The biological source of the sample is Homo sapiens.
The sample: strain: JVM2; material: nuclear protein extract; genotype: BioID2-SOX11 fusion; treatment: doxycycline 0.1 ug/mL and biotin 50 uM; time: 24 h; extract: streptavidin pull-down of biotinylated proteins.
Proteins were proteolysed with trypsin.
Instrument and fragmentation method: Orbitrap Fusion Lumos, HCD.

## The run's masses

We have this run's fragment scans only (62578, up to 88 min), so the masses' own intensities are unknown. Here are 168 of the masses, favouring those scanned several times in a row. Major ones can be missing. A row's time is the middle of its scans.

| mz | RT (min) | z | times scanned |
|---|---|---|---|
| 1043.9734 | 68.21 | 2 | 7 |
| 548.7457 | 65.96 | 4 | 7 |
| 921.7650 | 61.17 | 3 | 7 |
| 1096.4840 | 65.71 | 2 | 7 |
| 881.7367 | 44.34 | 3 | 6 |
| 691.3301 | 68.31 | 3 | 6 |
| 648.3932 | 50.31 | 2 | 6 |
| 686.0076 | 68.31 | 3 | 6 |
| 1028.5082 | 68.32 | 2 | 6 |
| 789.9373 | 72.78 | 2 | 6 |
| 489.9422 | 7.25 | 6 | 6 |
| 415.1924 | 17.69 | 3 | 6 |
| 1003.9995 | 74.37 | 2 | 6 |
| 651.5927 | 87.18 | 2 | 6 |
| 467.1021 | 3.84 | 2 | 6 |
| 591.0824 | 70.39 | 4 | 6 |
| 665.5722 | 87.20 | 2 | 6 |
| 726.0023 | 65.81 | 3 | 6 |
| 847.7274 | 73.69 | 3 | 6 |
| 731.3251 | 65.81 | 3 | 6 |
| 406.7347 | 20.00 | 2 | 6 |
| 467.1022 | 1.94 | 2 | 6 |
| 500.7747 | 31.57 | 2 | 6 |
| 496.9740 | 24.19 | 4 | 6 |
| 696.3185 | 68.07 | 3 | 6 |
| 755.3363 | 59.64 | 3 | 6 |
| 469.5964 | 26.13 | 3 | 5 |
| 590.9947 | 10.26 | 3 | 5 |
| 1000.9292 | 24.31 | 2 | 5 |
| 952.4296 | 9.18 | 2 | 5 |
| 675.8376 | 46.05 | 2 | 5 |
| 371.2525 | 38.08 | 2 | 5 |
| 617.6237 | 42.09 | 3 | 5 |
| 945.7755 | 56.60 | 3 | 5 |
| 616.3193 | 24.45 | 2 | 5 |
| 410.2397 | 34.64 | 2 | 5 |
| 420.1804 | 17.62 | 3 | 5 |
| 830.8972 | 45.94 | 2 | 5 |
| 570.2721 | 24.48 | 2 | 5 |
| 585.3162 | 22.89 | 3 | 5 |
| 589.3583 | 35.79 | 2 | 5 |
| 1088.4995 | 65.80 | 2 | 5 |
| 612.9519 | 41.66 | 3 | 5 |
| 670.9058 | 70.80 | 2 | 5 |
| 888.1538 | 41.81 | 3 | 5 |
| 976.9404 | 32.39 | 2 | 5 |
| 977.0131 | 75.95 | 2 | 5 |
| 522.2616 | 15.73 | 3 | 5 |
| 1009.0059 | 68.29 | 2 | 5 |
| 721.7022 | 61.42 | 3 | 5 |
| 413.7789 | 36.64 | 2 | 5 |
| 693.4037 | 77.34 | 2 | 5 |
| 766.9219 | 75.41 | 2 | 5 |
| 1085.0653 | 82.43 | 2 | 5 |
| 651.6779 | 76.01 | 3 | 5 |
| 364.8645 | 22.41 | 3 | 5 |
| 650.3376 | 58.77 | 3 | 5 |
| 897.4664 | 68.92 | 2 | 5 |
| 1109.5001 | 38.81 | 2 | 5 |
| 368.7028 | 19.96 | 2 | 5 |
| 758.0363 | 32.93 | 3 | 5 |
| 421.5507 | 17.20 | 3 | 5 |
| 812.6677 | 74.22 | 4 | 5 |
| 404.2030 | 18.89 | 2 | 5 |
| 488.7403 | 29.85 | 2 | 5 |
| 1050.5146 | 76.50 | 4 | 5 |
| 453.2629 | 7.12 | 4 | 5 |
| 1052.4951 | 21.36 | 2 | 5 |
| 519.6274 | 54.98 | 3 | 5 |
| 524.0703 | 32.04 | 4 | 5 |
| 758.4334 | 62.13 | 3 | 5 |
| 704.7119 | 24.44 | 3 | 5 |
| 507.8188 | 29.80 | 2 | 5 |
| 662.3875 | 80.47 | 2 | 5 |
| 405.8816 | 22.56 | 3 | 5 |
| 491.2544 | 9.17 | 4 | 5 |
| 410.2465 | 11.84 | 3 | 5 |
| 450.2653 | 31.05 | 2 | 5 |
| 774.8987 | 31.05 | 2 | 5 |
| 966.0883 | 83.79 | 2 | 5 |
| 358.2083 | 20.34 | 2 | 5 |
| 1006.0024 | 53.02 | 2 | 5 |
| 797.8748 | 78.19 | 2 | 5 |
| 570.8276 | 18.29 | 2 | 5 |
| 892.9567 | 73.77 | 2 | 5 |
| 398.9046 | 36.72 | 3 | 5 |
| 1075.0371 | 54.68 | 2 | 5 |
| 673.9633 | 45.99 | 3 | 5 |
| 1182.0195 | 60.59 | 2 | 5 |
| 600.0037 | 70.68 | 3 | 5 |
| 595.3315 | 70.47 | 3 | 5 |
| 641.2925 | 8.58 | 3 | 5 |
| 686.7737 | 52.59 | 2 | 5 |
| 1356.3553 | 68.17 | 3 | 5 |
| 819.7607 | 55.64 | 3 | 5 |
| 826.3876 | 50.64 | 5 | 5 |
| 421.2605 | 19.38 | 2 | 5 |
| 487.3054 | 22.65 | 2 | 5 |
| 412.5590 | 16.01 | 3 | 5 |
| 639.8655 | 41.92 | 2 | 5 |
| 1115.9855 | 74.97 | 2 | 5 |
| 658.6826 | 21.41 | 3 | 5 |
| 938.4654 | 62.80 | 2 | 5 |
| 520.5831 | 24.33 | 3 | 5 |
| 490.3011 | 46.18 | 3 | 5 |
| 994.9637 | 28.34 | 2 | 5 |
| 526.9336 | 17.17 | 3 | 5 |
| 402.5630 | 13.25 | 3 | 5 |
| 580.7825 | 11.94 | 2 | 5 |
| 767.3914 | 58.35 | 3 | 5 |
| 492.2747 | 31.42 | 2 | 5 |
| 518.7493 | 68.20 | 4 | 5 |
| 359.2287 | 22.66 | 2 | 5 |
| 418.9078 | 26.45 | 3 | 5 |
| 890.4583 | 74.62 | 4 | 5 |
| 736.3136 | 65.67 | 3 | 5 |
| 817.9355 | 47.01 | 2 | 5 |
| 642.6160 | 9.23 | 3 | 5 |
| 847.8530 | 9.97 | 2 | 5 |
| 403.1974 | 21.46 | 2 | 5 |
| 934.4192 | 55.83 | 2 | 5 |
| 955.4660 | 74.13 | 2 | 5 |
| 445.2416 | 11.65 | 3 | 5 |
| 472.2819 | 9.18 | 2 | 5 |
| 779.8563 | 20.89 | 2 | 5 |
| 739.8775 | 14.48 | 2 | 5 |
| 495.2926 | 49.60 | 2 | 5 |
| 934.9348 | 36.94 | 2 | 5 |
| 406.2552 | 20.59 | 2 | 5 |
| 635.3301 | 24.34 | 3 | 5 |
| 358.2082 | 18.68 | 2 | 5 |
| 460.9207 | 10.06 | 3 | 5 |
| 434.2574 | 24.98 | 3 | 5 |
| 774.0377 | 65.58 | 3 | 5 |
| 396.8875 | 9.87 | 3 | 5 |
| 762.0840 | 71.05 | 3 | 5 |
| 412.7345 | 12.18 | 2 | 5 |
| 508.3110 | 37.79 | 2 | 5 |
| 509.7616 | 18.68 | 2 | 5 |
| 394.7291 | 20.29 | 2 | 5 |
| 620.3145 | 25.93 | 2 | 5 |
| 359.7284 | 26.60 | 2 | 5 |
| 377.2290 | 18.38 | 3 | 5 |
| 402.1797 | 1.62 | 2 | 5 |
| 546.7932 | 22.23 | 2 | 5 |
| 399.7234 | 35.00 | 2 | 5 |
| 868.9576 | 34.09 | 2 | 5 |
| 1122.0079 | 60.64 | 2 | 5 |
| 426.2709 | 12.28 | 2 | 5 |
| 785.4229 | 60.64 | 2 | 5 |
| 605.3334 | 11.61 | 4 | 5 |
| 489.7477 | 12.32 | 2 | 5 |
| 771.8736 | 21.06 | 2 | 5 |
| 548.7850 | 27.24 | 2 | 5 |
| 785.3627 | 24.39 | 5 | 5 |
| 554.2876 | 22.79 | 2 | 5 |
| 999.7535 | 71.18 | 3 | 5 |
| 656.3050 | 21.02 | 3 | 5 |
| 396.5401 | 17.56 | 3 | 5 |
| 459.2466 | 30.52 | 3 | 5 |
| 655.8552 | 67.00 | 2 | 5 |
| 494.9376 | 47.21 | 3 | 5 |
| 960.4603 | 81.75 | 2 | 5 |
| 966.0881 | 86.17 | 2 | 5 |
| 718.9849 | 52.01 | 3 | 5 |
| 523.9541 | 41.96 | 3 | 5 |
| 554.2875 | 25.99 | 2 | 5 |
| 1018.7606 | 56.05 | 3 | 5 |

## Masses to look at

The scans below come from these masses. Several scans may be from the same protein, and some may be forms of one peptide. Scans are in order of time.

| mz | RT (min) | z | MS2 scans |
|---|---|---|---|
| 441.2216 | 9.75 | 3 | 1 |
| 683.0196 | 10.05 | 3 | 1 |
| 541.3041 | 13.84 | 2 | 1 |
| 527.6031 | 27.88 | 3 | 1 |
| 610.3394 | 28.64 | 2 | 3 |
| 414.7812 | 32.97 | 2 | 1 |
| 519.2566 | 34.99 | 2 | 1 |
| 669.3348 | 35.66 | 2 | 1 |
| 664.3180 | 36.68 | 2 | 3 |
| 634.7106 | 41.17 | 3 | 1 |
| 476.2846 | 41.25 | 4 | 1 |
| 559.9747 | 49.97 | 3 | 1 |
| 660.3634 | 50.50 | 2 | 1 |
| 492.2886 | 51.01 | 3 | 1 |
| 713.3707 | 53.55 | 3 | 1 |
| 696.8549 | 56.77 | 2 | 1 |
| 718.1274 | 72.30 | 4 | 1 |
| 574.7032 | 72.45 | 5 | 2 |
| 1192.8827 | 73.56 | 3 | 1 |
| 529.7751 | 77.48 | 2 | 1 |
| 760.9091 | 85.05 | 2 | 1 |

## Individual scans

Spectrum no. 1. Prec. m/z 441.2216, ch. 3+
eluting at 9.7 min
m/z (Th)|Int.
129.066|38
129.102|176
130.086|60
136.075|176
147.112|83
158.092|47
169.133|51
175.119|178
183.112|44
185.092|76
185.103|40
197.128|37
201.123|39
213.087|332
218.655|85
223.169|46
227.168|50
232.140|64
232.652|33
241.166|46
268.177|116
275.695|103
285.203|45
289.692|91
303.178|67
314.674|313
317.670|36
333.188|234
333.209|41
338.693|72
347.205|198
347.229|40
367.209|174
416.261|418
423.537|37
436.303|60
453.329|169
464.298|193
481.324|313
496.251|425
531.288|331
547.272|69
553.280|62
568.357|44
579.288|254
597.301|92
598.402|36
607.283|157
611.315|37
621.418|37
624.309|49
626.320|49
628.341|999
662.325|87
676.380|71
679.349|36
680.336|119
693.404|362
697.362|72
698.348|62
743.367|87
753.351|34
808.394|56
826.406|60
Assignments:
496.251	y4
579.288	b5-H2O
333.188	y3
175.119	y1
136.075	imm. Y
367.209	b3-H2O
607.283	y5-NH3
680.336	b6-H2O
597.301	b5
547.272	y9++
232.140	y2
698.348	b6
826.406	b7
808.394	b7-H2O
624.309	y5
158.092	y1-NH3
201.123	a2
Candidate: EVRPDTQYTGR (0.99)
Protein: 18S rRNA (guanine-N(7))-methyltransferase (BUD23, O43709)
Looks chimeric with: KRPVPDPDLQR (3+, m/z 440.92): b2 285.203, y2 303.178, y3 416.261, b4 481.324, y4 531.288, y5 628.341, b6 693.404, y6 743.367

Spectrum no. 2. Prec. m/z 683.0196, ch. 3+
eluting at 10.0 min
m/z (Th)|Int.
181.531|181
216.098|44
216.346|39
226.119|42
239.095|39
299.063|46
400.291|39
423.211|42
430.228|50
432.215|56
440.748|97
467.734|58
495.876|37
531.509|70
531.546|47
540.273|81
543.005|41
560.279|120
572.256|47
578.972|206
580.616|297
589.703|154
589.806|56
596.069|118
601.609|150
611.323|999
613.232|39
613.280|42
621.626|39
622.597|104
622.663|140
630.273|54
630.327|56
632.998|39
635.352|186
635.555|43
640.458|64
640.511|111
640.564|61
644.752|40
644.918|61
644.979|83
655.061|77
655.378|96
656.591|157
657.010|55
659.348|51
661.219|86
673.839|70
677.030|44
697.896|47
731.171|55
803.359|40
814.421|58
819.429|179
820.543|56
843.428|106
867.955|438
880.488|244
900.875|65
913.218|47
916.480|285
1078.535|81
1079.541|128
Assignments:
611.323	y12-NH3++
867.955	y18++
916.480	y19++
880.488	y8
819.429	y17++
440.748	y8++
655.378	y6
430.228	y4
216.098	b3
226.119	int(GAP)
Candidate: SGAPPPSGSAVSTAPQPKPADK (0.90)
Protein: SRSF protein kinase 1 (SRPK1, Q96SB4)

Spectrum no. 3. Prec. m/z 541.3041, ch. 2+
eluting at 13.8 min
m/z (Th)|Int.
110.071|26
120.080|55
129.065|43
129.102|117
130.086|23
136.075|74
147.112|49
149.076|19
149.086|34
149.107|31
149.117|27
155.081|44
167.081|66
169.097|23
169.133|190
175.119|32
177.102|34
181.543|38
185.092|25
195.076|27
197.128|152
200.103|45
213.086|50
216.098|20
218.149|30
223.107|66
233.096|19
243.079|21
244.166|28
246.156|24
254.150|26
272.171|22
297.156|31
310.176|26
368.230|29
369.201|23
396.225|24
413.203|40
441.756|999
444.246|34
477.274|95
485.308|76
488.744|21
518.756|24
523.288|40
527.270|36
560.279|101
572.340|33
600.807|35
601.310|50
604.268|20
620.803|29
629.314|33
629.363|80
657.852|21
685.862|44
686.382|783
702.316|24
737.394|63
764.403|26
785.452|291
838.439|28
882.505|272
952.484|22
Assignments:
441.756	y10++
686.382	y8
785.452	y9
882.505	y10
169.133	int(PV-CO)
197.128	int(PV)
129.102	y1-H2O
477.274	y11++
629.363	y7
485.308	y5
167.081	int(SP-H2O)
147.112	y1
200.103	b3
155.081	int(PG)
129.065	b2
572.340	y6
297.156	b4
218.149	y2
368.230	a5
254.150	int(PVG)
185.092	int(SP)
396.225	b5
169.097	int(AP)
130.086	y1-NH3
Candidate: AGAPVGGSPGLAK (0.99)
Protein: Helicase SRCAP (SRCAP, Q6ZRS2)

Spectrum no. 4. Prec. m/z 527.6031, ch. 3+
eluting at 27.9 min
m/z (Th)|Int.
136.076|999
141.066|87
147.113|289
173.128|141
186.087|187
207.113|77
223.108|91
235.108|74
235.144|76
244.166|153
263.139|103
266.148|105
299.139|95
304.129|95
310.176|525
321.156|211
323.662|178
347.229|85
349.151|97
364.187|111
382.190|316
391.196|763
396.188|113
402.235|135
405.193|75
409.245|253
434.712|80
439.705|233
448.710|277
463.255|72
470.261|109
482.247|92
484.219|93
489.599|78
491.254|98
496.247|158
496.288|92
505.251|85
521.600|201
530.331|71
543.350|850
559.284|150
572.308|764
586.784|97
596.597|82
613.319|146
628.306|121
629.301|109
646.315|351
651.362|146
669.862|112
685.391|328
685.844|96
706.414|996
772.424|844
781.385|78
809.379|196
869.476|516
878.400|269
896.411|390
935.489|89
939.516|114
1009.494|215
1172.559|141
Assignments:
136.076	imm. Y
772.424	y6
572.308	y4
310.176	y2
896.411	b7
646.315	b5
685.391	y5
147.113	y1
448.710	b7++
878.400	b7-H2O
409.245	y3
439.705	b7-H2O++
1009.494	b8
521.600	p-H2O+++
809.379	b6
323.662	b5++
496.247	b8-H2O++
559.284	b4
1172.559	b9
628.306	b5-H2O
396.188	b6-H2O++
364.187	int(YSI)
263.139	int(YV)
586.784	b9++
935.489	y7
505.251	b8++
781.385	a6
207.113	b3-NH3++
235.144	int(YV-CO)
405.193	b6++
463.255	int(SIYV)
Candidate: SRK[Carboxymethyl]ESYSIYVYK (0.70)
Protein: Histone H2B type 1-B (H2BC3, P33778) (or a close relative), if the peptide is right

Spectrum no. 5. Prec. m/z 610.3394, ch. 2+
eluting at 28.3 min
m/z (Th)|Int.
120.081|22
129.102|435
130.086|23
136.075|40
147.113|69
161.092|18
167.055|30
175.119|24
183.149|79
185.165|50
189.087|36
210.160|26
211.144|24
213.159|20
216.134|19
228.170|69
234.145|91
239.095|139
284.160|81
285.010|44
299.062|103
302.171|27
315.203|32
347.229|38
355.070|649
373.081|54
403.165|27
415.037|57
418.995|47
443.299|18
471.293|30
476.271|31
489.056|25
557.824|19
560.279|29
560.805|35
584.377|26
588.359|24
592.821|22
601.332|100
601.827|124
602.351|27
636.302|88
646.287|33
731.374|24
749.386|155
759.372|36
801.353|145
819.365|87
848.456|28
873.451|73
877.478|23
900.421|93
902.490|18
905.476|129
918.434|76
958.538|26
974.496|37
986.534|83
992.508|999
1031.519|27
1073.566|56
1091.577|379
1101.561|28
Assignments:
992.508	y8
129.102	y1-H2O
1091.577	y9
905.476	y7
601.827	p-NH3++
601.332	p-H2O++
147.113	y1
228.170	b2
1073.566	b9
974.496	y8-H2O
315.203	b3
210.160	b2-H2O
211.144	b2-NH3
130.086	y1-NH3
Candidate: KVSEMEQLKK (0.90)
Protein: Centromere-associated protein E (CENPE, Q02224)

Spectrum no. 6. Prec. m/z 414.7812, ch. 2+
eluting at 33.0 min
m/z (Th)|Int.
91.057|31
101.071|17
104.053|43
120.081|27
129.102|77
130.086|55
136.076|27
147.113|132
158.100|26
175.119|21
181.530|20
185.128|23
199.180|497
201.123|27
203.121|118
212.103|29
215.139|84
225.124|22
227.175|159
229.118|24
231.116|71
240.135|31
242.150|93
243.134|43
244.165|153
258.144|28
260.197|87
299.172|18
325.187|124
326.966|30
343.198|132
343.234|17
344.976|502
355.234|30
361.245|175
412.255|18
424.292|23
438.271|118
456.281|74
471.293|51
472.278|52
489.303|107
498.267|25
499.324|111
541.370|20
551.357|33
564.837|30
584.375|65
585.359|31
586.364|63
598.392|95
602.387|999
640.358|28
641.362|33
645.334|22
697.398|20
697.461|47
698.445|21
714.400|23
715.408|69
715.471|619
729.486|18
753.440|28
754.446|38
Assignments:
602.387	y5
715.471	y6
199.180	a2
361.245	y3
227.175	b2
147.113	y1
343.198	int(LQT)
325.187	int(LQT-H2O)
489.303	y4
242.150	int(LQ)
260.197	y2
215.139	int(TI)
129.102	y1-H2O
456.281	int(LLQT)
584.375	y5-H2O
130.086	y1-NH3
472.278	y4-NH3
471.293	y4-H2O
697.461	y6-H2O
551.357	b5-H2O
585.359	y5-NH3
355.234	int(LLQ)
698.445	y6-NH3
101.071	imm. Q
343.234	y3-H2O
Candidate: ILLQTIK (0.98)
Protein: Cyclin-K (CCNK, O75909) (or a close relative)

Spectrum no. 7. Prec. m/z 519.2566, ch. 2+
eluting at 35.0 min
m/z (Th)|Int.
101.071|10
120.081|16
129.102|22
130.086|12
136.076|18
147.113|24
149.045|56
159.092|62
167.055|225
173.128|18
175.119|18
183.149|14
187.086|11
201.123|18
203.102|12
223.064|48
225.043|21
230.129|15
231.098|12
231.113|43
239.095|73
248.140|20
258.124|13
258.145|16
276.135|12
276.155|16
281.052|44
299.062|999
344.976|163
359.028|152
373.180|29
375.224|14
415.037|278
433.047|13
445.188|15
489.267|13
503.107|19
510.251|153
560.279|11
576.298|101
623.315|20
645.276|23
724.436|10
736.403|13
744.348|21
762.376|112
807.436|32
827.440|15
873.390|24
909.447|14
Assignments:
510.251	p-H2O++
762.376	y6
576.298	y5
159.092	imm. W
373.180	y6-NH3++
873.390	b7-H2O
147.113	y1
645.276	b5-H2O
129.102	y1-H2O
744.348	b6-H2O
248.140	a2
276.155	y2
258.145	y2-H2O
120.081	imm. F
445.188	b3-NH3
375.224	y3
909.447	y7
489.267	y4
258.124	b2-H2O
130.086	y1-NH3
276.135	b2
101.071	a1
Candidate: QFWSNVEK (0.99)
Protein: Helicase SRCAP (SRCAP, Q6ZRS2)

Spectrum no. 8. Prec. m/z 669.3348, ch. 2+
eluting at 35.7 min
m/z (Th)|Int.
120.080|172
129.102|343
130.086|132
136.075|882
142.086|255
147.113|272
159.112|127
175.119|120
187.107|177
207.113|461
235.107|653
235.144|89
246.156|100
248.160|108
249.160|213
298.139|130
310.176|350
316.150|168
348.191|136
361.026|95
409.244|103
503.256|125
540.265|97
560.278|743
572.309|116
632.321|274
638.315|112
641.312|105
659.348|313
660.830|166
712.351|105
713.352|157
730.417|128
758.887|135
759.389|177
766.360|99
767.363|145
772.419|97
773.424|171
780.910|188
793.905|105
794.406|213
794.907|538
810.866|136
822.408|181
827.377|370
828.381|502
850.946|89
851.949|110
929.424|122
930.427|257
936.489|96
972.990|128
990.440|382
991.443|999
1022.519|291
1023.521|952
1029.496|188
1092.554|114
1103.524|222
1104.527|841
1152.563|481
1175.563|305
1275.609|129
Assignments:
136.075	imm. Y
310.176	y2
129.102	y1-H2O
1022.519	y8
147.113	y1
316.150	b2
130.086	y1-NH3
298.139	b2-H2O
159.112	a1
929.424	b7
572.309	y4
409.244	y3
766.360	b6
772.419	y6
Candidate: K[Carboxymethyl]ESYSIYVYK (0.75)
Protein: Histone H2B type 1-B (H2BC3, P33778) (or a close relative), if the peptide is right

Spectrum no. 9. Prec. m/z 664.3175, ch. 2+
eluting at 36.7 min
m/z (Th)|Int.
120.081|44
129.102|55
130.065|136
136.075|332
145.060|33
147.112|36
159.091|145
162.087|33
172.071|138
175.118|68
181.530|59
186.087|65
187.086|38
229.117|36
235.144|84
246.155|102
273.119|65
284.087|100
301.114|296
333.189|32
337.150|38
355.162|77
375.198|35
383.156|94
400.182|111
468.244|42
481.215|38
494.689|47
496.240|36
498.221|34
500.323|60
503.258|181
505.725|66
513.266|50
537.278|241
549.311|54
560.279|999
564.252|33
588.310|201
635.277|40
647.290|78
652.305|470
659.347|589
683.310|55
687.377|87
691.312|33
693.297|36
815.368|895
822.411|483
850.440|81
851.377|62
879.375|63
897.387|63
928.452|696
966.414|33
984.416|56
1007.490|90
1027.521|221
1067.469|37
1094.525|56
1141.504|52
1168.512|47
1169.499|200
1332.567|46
Assignments:
815.368	y7
928.452	y8
652.305	y6
136.075	imm. Y
301.114	b3
537.278	y5
1027.521	y9
172.071	b2
400.182	b4
284.087	b3-NH3
383.156	b4-NH3
175.118	y1
273.119	a3
513.266	b5
120.081	imm. F
635.277	y6-NH3
496.240	b5-NH3
229.117	int(EV)
333.189	y3
Candidate: GNEVLYN[Deamidated]GFTGR (0.99)
Protein: DNA-directed RNA polymerase II subunit RPB2 (POLR2B, P30876)

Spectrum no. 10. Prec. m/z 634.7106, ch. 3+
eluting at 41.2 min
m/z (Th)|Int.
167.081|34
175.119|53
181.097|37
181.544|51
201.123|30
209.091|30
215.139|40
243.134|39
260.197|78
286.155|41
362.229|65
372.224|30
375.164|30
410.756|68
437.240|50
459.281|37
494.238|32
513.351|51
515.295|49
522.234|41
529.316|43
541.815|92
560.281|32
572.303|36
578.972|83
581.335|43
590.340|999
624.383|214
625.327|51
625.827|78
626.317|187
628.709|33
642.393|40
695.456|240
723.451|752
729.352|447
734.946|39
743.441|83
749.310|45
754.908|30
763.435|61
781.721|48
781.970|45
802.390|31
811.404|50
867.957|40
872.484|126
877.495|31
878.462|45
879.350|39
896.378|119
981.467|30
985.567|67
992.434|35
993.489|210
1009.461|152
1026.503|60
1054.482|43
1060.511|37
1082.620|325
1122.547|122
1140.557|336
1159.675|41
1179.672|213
Assignments:
590.340	y10++
723.451	b7
1082.620	y9
695.456	a7
624.383	b6
1179.672	y10
872.484	y7
541.815	y9++
743.441	y6
410.756	b8++
985.567	y8
362.229	b7++
175.119	y1
513.351	y4
437.240	int(PPLE)
581.335	y10-H2O++
1159.675	b11
642.393	y5
215.139	int(LE-CO)
243.134	int(LE)
459.281	b9++
628.709	p-H2O+++
372.224	y6++
201.123	int(SL)
Candidate: LRPGSLVPPLETEKLPR (0.99)
Protein: Helicase SRCAP (SRCAP, Q6ZRS2)
Looks chimeric with: KFDDENFILK (2+, m/z 634.83): y2 260.197, b6 749.310, y6 763.435, y7 878.462, b7 896.378, y8 993.489, b8 1009.461, b9 1122.547, y9 1140.557

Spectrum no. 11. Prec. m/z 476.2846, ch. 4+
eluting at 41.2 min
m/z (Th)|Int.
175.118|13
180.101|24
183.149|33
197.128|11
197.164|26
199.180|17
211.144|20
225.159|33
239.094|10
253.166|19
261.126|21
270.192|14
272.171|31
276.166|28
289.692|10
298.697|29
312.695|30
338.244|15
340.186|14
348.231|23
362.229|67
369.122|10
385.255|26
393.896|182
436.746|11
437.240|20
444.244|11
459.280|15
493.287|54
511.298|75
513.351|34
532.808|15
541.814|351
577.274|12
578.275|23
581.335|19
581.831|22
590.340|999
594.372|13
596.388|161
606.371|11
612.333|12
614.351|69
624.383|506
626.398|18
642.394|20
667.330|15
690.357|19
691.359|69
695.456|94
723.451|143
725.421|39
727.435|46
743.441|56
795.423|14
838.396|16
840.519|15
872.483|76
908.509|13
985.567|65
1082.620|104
Same neutral mass as scan 10, in a different charge state and at about the same time. Shared peaks include scan 10's y4, y5, y6, y7, y8, y9, y9++ and y10++.
Assignments:
590.340	y10++
624.383	b6
541.814	y9++
393.896	y10+++
596.388	a6
723.451	b7
1082.620	y9
695.456	a7
872.483	y7
511.298	b5
362.229	b7++
985.567	y8
743.441	y6
493.287	y8++
513.351	y4
183.149	int(PL-CO)
272.171	y2
312.695	b6++
385.255	y3
581.831	y10-NH3++
437.240	int(PPLE)
211.144	int(PL)
642.394	y5
253.166	b2-NH3
581.335	y10-H2O++
667.330	int(PPLETE)
532.808	y9-H2O++
459.280	b9++
270.192	b2
340.186	int(PLE)
175.118	y1
436.746	y7++
606.371	b6-H2O
197.128	int(VP)
Candidate: LRPGSLVPPLETEKLPR (0.99)
Protein: Helicase SRCAP (SRCAP, Q6ZRS2)

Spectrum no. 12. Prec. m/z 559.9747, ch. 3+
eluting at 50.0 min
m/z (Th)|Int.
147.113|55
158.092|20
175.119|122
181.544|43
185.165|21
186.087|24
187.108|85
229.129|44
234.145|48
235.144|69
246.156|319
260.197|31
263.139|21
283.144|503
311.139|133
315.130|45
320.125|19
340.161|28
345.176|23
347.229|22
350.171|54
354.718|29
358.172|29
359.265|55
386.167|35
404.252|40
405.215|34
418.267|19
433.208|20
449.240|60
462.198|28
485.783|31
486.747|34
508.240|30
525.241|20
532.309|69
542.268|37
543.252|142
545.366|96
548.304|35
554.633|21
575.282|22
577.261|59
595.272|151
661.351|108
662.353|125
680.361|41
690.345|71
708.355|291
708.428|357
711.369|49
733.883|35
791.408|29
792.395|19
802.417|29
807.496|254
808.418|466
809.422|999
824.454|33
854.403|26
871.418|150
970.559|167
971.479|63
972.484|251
Assignments:
708.428	y5
708.355	b6
807.496	y6
970.559	y7
595.272	b5
871.418	b7
545.366	y4
690.345	b6-H2O
449.240	int(VYK[Carboxymethyl])
577.261	b5-H2O
147.113	y1
359.265	y3
680.361	a6
404.252	y6++
548.304	int(VYK[Carboxymethyl]V)
260.197	y2
485.783	y7++
508.240	b4
354.718	y5++
345.176	b3
Candidate: KESYSIYVYK[Carboxymethyl]VLK (0.75)
Protein: Histone H2B type 1-B (H2BC3, P33778) (or a close relative), if the peptide is right

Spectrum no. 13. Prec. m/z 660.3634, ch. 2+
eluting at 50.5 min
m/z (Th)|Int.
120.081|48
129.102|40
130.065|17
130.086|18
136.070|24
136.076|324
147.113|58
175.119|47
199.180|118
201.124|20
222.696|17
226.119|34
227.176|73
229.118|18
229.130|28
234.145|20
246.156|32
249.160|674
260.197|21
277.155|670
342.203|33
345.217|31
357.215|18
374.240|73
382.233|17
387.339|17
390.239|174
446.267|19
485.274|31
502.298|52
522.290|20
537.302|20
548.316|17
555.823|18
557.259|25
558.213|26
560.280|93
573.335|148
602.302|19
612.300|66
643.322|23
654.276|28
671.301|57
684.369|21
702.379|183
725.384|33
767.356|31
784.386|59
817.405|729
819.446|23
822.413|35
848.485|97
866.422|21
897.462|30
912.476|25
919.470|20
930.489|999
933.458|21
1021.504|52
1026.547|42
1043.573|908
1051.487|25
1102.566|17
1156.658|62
Assignments:
930.489	y8
1043.573	y9
817.405	y7
249.160	a2
277.155	b2
136.076	imm. Y
702.379	y6
390.239	b3
573.335	y5
199.180	int(LI-CO)
227.176	int(LI)
374.240	y3
1156.658	y10
147.113	y1
502.298	y4
1026.547	y9-NH3
129.102	y1-H2O
342.203	int(ILD)
485.274	y4-NH3
912.476	y8-H2O
684.369	y6-H2O
260.197	y2
201.124	int(LD-CO)
522.290	y9++
357.215	y3-NH3
130.086	y1-NH3
229.118	int(LD)
Candidate: YLILDEAQNIK (0.99)
Protein: Helicase SRCAP (SRCAP, Q6ZRS2)

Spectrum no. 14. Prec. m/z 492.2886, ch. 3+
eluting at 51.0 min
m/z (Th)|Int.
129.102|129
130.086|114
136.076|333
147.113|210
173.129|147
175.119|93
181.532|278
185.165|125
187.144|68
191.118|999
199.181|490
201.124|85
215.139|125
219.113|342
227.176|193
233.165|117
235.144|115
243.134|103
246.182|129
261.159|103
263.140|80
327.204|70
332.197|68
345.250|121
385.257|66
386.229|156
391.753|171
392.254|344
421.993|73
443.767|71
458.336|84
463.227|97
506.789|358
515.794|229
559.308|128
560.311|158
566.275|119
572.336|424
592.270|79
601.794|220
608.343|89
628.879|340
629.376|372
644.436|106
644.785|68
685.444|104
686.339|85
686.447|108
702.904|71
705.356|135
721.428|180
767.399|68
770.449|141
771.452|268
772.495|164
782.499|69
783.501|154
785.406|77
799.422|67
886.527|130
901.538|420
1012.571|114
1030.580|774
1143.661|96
Assignments:
191.118	a2
1030.580	y8
199.181	int(LI-CO)
572.336	y9++
901.538	y7
629.376	y10++ M+1
506.789	y8-H2O++
219.113	b2
628.879	y10++
515.794	y8++
147.113	y1
227.176	int(LI)
772.495	y6
173.129	y3++
129.102	y1-H2O
246.182	y2
215.139	int(IE-CO)
345.250	y3
233.165	int(FL-CO)
1012.571	y8-H2O
130.086	y1-NH3
644.436	y5
243.134	int(IE)
261.159	int(FL)
1143.661	y9
458.336	y4
332.197	b3
Candidate: AFLIEEQK[Carboxymethyl]IVVK (0.75)
Protein: Large ribosomal subunit protein eL34 (RPL34, P49207), if the peptide is right

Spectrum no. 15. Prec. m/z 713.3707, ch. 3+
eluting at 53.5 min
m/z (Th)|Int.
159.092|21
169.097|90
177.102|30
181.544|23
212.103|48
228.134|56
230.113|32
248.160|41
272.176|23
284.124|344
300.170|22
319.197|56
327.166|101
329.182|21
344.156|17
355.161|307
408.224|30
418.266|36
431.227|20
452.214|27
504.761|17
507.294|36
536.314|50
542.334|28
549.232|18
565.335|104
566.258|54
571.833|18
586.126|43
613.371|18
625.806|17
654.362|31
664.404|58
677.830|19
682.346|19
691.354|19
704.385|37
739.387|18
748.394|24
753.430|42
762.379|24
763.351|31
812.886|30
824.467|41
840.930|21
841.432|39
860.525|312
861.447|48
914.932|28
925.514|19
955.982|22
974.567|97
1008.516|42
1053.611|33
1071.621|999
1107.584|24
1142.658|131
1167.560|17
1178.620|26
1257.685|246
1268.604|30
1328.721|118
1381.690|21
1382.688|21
Assignments:
228.134	b2
955.982	y16++
329.182	b3
1382.688	y11 M+1
1381.690	y11
682.346	y11-H2O++
691.354	y11++
739.387	b7-H2O
Candidate: NLTLLDSGLYC[Carbamidomethyl]C[Carbamidomethyl]LVVEIR (0.60)
Protein: V-type immunoglobulin domain-containing suppressor of T-cell activation (VSIR, Q9H7M9), if the peptide is right

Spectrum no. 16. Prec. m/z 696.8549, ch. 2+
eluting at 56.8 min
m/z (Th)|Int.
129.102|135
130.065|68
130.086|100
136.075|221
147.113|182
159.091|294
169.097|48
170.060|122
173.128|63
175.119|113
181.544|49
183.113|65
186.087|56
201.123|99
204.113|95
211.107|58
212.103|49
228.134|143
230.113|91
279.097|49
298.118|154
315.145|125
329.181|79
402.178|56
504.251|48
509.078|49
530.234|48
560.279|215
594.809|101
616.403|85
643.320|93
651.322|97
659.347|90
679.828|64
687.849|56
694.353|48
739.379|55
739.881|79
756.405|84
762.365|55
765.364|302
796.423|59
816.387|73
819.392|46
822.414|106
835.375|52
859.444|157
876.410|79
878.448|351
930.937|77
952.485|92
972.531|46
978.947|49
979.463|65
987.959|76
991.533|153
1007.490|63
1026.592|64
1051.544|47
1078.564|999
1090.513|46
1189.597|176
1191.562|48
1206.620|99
Assignments:
1078.564	y9
878.448	y7
765.364	y6
159.091	imm. W
1189.597	y10-NH3
298.118	b2-NH3
991.533	y8
228.134	int(LN)
315.145	b2
175.119	y1
594.809	y10-H2O++
1206.620	y10
201.123	int(SL)
651.322	y5
329.181	int(QSL)
183.113	int(SL-H2O)
173.128	int(SL-CO)
687.849	p-H2O++
402.178	b3
504.251	y4
Candidate: WQSLLNFNSQR (0.99)
Protein: Helicase SRCAP (SRCAP, Q6ZRS2)

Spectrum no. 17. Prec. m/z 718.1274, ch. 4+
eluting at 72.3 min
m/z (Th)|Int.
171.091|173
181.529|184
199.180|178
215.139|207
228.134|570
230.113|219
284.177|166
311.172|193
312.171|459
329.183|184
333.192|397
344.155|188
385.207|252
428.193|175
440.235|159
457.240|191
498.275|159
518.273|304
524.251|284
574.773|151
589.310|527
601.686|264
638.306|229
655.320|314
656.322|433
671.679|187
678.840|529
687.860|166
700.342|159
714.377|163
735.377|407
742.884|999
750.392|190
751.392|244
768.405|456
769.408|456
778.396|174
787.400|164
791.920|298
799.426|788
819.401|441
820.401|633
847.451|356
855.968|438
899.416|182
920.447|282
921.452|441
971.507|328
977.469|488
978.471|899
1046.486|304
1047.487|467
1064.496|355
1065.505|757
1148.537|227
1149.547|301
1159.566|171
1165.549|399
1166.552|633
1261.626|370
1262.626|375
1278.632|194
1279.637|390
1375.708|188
Assignments:
742.884	y13++
799.426	y14++
855.968	y15++
847.451	y15-NH3++
1046.486	b9
899.416	b8
1159.566	b10
714.377	y12++
498.275	y8++
Candidate: LAQENEVDFILLGGDLFHENKPSRK (0.90)
Protein: Double-strand break repair protein MRE11 (MRE11, P49959)

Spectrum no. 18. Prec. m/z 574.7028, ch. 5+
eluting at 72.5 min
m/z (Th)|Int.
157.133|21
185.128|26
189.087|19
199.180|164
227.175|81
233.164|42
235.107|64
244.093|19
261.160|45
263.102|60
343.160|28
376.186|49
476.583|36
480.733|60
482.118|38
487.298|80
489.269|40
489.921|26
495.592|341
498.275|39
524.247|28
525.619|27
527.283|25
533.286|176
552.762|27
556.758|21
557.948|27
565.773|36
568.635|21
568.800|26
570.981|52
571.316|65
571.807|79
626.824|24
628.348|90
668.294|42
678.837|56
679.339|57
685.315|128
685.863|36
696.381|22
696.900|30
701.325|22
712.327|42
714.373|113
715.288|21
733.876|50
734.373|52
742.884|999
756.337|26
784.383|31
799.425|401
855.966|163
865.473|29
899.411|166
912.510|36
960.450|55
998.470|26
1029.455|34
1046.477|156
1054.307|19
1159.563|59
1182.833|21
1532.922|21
Same neutral mass as scan 17, in a different charge state and at about the same time. Recurring here: scan 17's b8, b9, b10, y8++, y12++, y13++, y14++ and y15++.
Assignments:
742.884	y13++
799.425	y14++
495.592	y13+++
533.286	y14+++
899.411	b8
199.180	int(IL-CO)
855.966	y15++
1046.477	b9
685.315	b6
714.373	y12++
628.348	y10++
227.175	int(IL)
487.298	y4
571.807	y9++
571.316	y15+++ M+1
235.107	int(DF-CO)
263.102	int(DF)
1159.563	b10
570.981	y15+++
734.373	y13-NH3++
733.876	y13-H2O++
376.186	int(DFI)
261.160	int(FI)
233.164	int(FI-CO)
668.294	b6-NH3
489.269	y8-H2O++
498.275	y8++
685.863	y11++
912.510	y16++
476.583	y12+++
1029.455	b9-NH3
784.383	b7
343.160	int(NEV)
185.128	b2
157.133	a2
244.093	int(EN)
Candidate: LAQENEVDFILLGGDLFHENKPSRK (0.99)
Protein: Double-strand break repair protein MRE11 (MRE11, P49959)

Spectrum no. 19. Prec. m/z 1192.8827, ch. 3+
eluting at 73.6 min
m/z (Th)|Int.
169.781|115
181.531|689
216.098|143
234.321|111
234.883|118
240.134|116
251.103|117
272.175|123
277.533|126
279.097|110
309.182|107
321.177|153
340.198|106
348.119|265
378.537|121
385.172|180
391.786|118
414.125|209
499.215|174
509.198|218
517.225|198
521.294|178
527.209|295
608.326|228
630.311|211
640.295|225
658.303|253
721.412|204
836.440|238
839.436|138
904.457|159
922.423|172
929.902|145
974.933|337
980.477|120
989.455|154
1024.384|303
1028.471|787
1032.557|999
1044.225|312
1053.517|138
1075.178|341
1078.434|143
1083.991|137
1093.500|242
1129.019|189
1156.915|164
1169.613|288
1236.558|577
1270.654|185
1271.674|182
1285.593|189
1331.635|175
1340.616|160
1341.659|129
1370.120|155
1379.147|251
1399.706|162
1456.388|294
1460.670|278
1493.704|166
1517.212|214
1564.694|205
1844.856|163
Assignments:
1032.557	y10
1028.471	y19++
527.209	b6-H2O
1169.613	y11
658.303	b7
836.440	y8
608.326	y6
640.295	b7-H2O
630.311	a7
414.125	b5-H2O
721.412	y7
1285.593	y24++
1270.654	y12
521.294	y5
922.423	y17++
1399.706	y13
1370.120	y26-NH3++
989.455	b10-H2O
321.177	y3
1083.991	y20-H2O++
Candidate: N[Deamidated]GDGSLLYSVVNTAEPDADEEETHPVDLSSLSSK (0.80) / NGDGSLLYSVVN[Deamidated]TAEPDADEEETHPVDLSSLSSK (0.10)
Protein: Bromodomain-containing protein 9 (BRD9, Q9H8M2)

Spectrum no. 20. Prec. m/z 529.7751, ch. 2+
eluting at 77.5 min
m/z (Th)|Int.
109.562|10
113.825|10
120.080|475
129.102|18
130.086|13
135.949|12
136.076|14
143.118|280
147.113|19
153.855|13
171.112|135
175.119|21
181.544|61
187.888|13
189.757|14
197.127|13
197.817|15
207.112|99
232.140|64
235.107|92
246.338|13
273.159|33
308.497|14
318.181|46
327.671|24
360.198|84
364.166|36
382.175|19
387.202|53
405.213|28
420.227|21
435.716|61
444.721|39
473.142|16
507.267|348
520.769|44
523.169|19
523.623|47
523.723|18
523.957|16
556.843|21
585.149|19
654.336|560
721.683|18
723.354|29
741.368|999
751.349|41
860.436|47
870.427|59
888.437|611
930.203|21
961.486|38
Assignments:
741.368	y6
888.437	y7
654.336	y5
120.080	imm. F
507.267	y4
143.118	a2
171.112	b2
207.112	int(FS-CO)
235.107	int(FS)
360.198	y3
232.140	y2
435.716	y7-H2O++
870.427	y7-H2O
387.202	b4-H2O
318.181	b3
520.769	p-H2O++
444.721	y7++
364.166	int(FSF-H2O)
723.354	y6-H2O
405.213	b4
327.671	y5++
175.119	y1
382.175	int(FSF)
Candidate: GLFSFFQGR (0.99)
Protein: MAU2 chromatid cohesion factor homolog (MAU2, Q9Y6X3)

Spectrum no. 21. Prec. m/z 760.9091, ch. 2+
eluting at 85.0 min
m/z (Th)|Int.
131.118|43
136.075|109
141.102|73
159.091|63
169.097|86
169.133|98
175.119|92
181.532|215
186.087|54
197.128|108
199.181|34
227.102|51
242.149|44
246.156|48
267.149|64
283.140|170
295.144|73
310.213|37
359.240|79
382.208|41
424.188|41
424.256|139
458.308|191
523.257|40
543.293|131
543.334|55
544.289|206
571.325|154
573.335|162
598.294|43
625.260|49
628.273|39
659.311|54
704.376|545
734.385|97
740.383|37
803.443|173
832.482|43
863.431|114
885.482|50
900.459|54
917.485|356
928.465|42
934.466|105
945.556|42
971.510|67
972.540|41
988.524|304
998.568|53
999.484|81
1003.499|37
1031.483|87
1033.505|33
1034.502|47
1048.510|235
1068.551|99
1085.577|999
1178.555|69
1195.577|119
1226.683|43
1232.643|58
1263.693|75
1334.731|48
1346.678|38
Assignments:
544.289	y4
283.140	y2-NH3
295.144	b2
267.149	a2
659.311	y5
998.568	y8
885.482	y7
1226.683	y10
424.188	b3
523.257	b4
Candidate: FFEVILIDPFH[Oxidation]K (0.30) / FFEVILIDP[Oxidation]FHK (0.05)
Protein: Large ribosomal subunit protein eL15 (RPL15, P61313), if the peptide is right

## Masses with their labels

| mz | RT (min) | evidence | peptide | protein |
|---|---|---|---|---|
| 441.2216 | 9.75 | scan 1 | EVRPDTQYTGR | BUD23 |
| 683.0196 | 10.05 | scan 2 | SGAPPPSGSAVSTAPQPKPADK | SRPK1 |
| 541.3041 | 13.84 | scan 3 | AGAPVGGSPGLAK | SRCAP |
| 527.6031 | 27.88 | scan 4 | SRK[Carboxymethyl]ESYSIYVYK (uncertain) | H2BC3 (or a close relative), if the peptide is right |
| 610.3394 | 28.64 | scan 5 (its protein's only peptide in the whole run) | KVSEMEQLKK | CENPE (rests on one peptide) |
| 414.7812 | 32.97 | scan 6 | ILLQTIK | CCNK (or a close relative) |
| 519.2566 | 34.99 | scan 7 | QFWSNVEK | SRCAP |
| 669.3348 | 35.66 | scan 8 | K[Carboxymethyl]ESYSIYVYK (uncertain) | H2BC3 (or a close relative), if the peptide is right |
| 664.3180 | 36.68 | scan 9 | GNEVLYN[Deamidated]GFTGR | POLR2B |
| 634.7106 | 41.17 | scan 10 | LRPGSLVPPLETEKLPR | SRCAP |
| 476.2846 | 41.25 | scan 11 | LRPGSLVPPLETEKLPR | SRCAP |
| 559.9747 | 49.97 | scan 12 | KESYSIYVYK[Carboxymethyl]VLK (uncertain) | H2BC3 (or a close relative), if the peptide is right |
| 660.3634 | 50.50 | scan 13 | YLILDEAQNIK | SRCAP |
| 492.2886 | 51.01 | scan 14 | AFLIEEQK[Carboxymethyl]IVVK (uncertain) | RPL34, if the peptide is right |
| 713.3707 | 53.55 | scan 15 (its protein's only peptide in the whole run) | NLTLLDSGLYC[Carbamidomethyl]C[Carbamidomethyl]LVVEIR (uncertain) | VSIR, if the peptide is right (rests on one peptide) |
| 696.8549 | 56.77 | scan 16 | WQSLLNFNSQR | SRCAP |
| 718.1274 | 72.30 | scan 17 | LAQENEVDFILLGGDLFHENKPSRK | MRE11 |
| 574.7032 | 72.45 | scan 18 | LAQENEVDFILLGGDLFHENKPSRK | MRE11 |
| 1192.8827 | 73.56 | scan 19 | N[Deamidated]GDGSLLYSVVNTAEPDADEEETHPVDLSSLSSK (site uncertain) | BRD9 |
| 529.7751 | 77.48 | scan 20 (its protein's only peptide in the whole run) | GLFSFFQGR | MAU2 (rests on one peptide) |
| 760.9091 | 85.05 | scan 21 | FFEVILIDPFH[Oxidation]K (only a guess) | RPL15, if the peptide is right |

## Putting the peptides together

- Scans 3, 7, 10, 11, 13 and 16: 5 peptides of Helicase SRCAP (SRCAP, Q6ZRS2). These scans cover residues 204-211, 742-752, 759-769, 3122-3138 and 3141-3153 of its 3230 residues.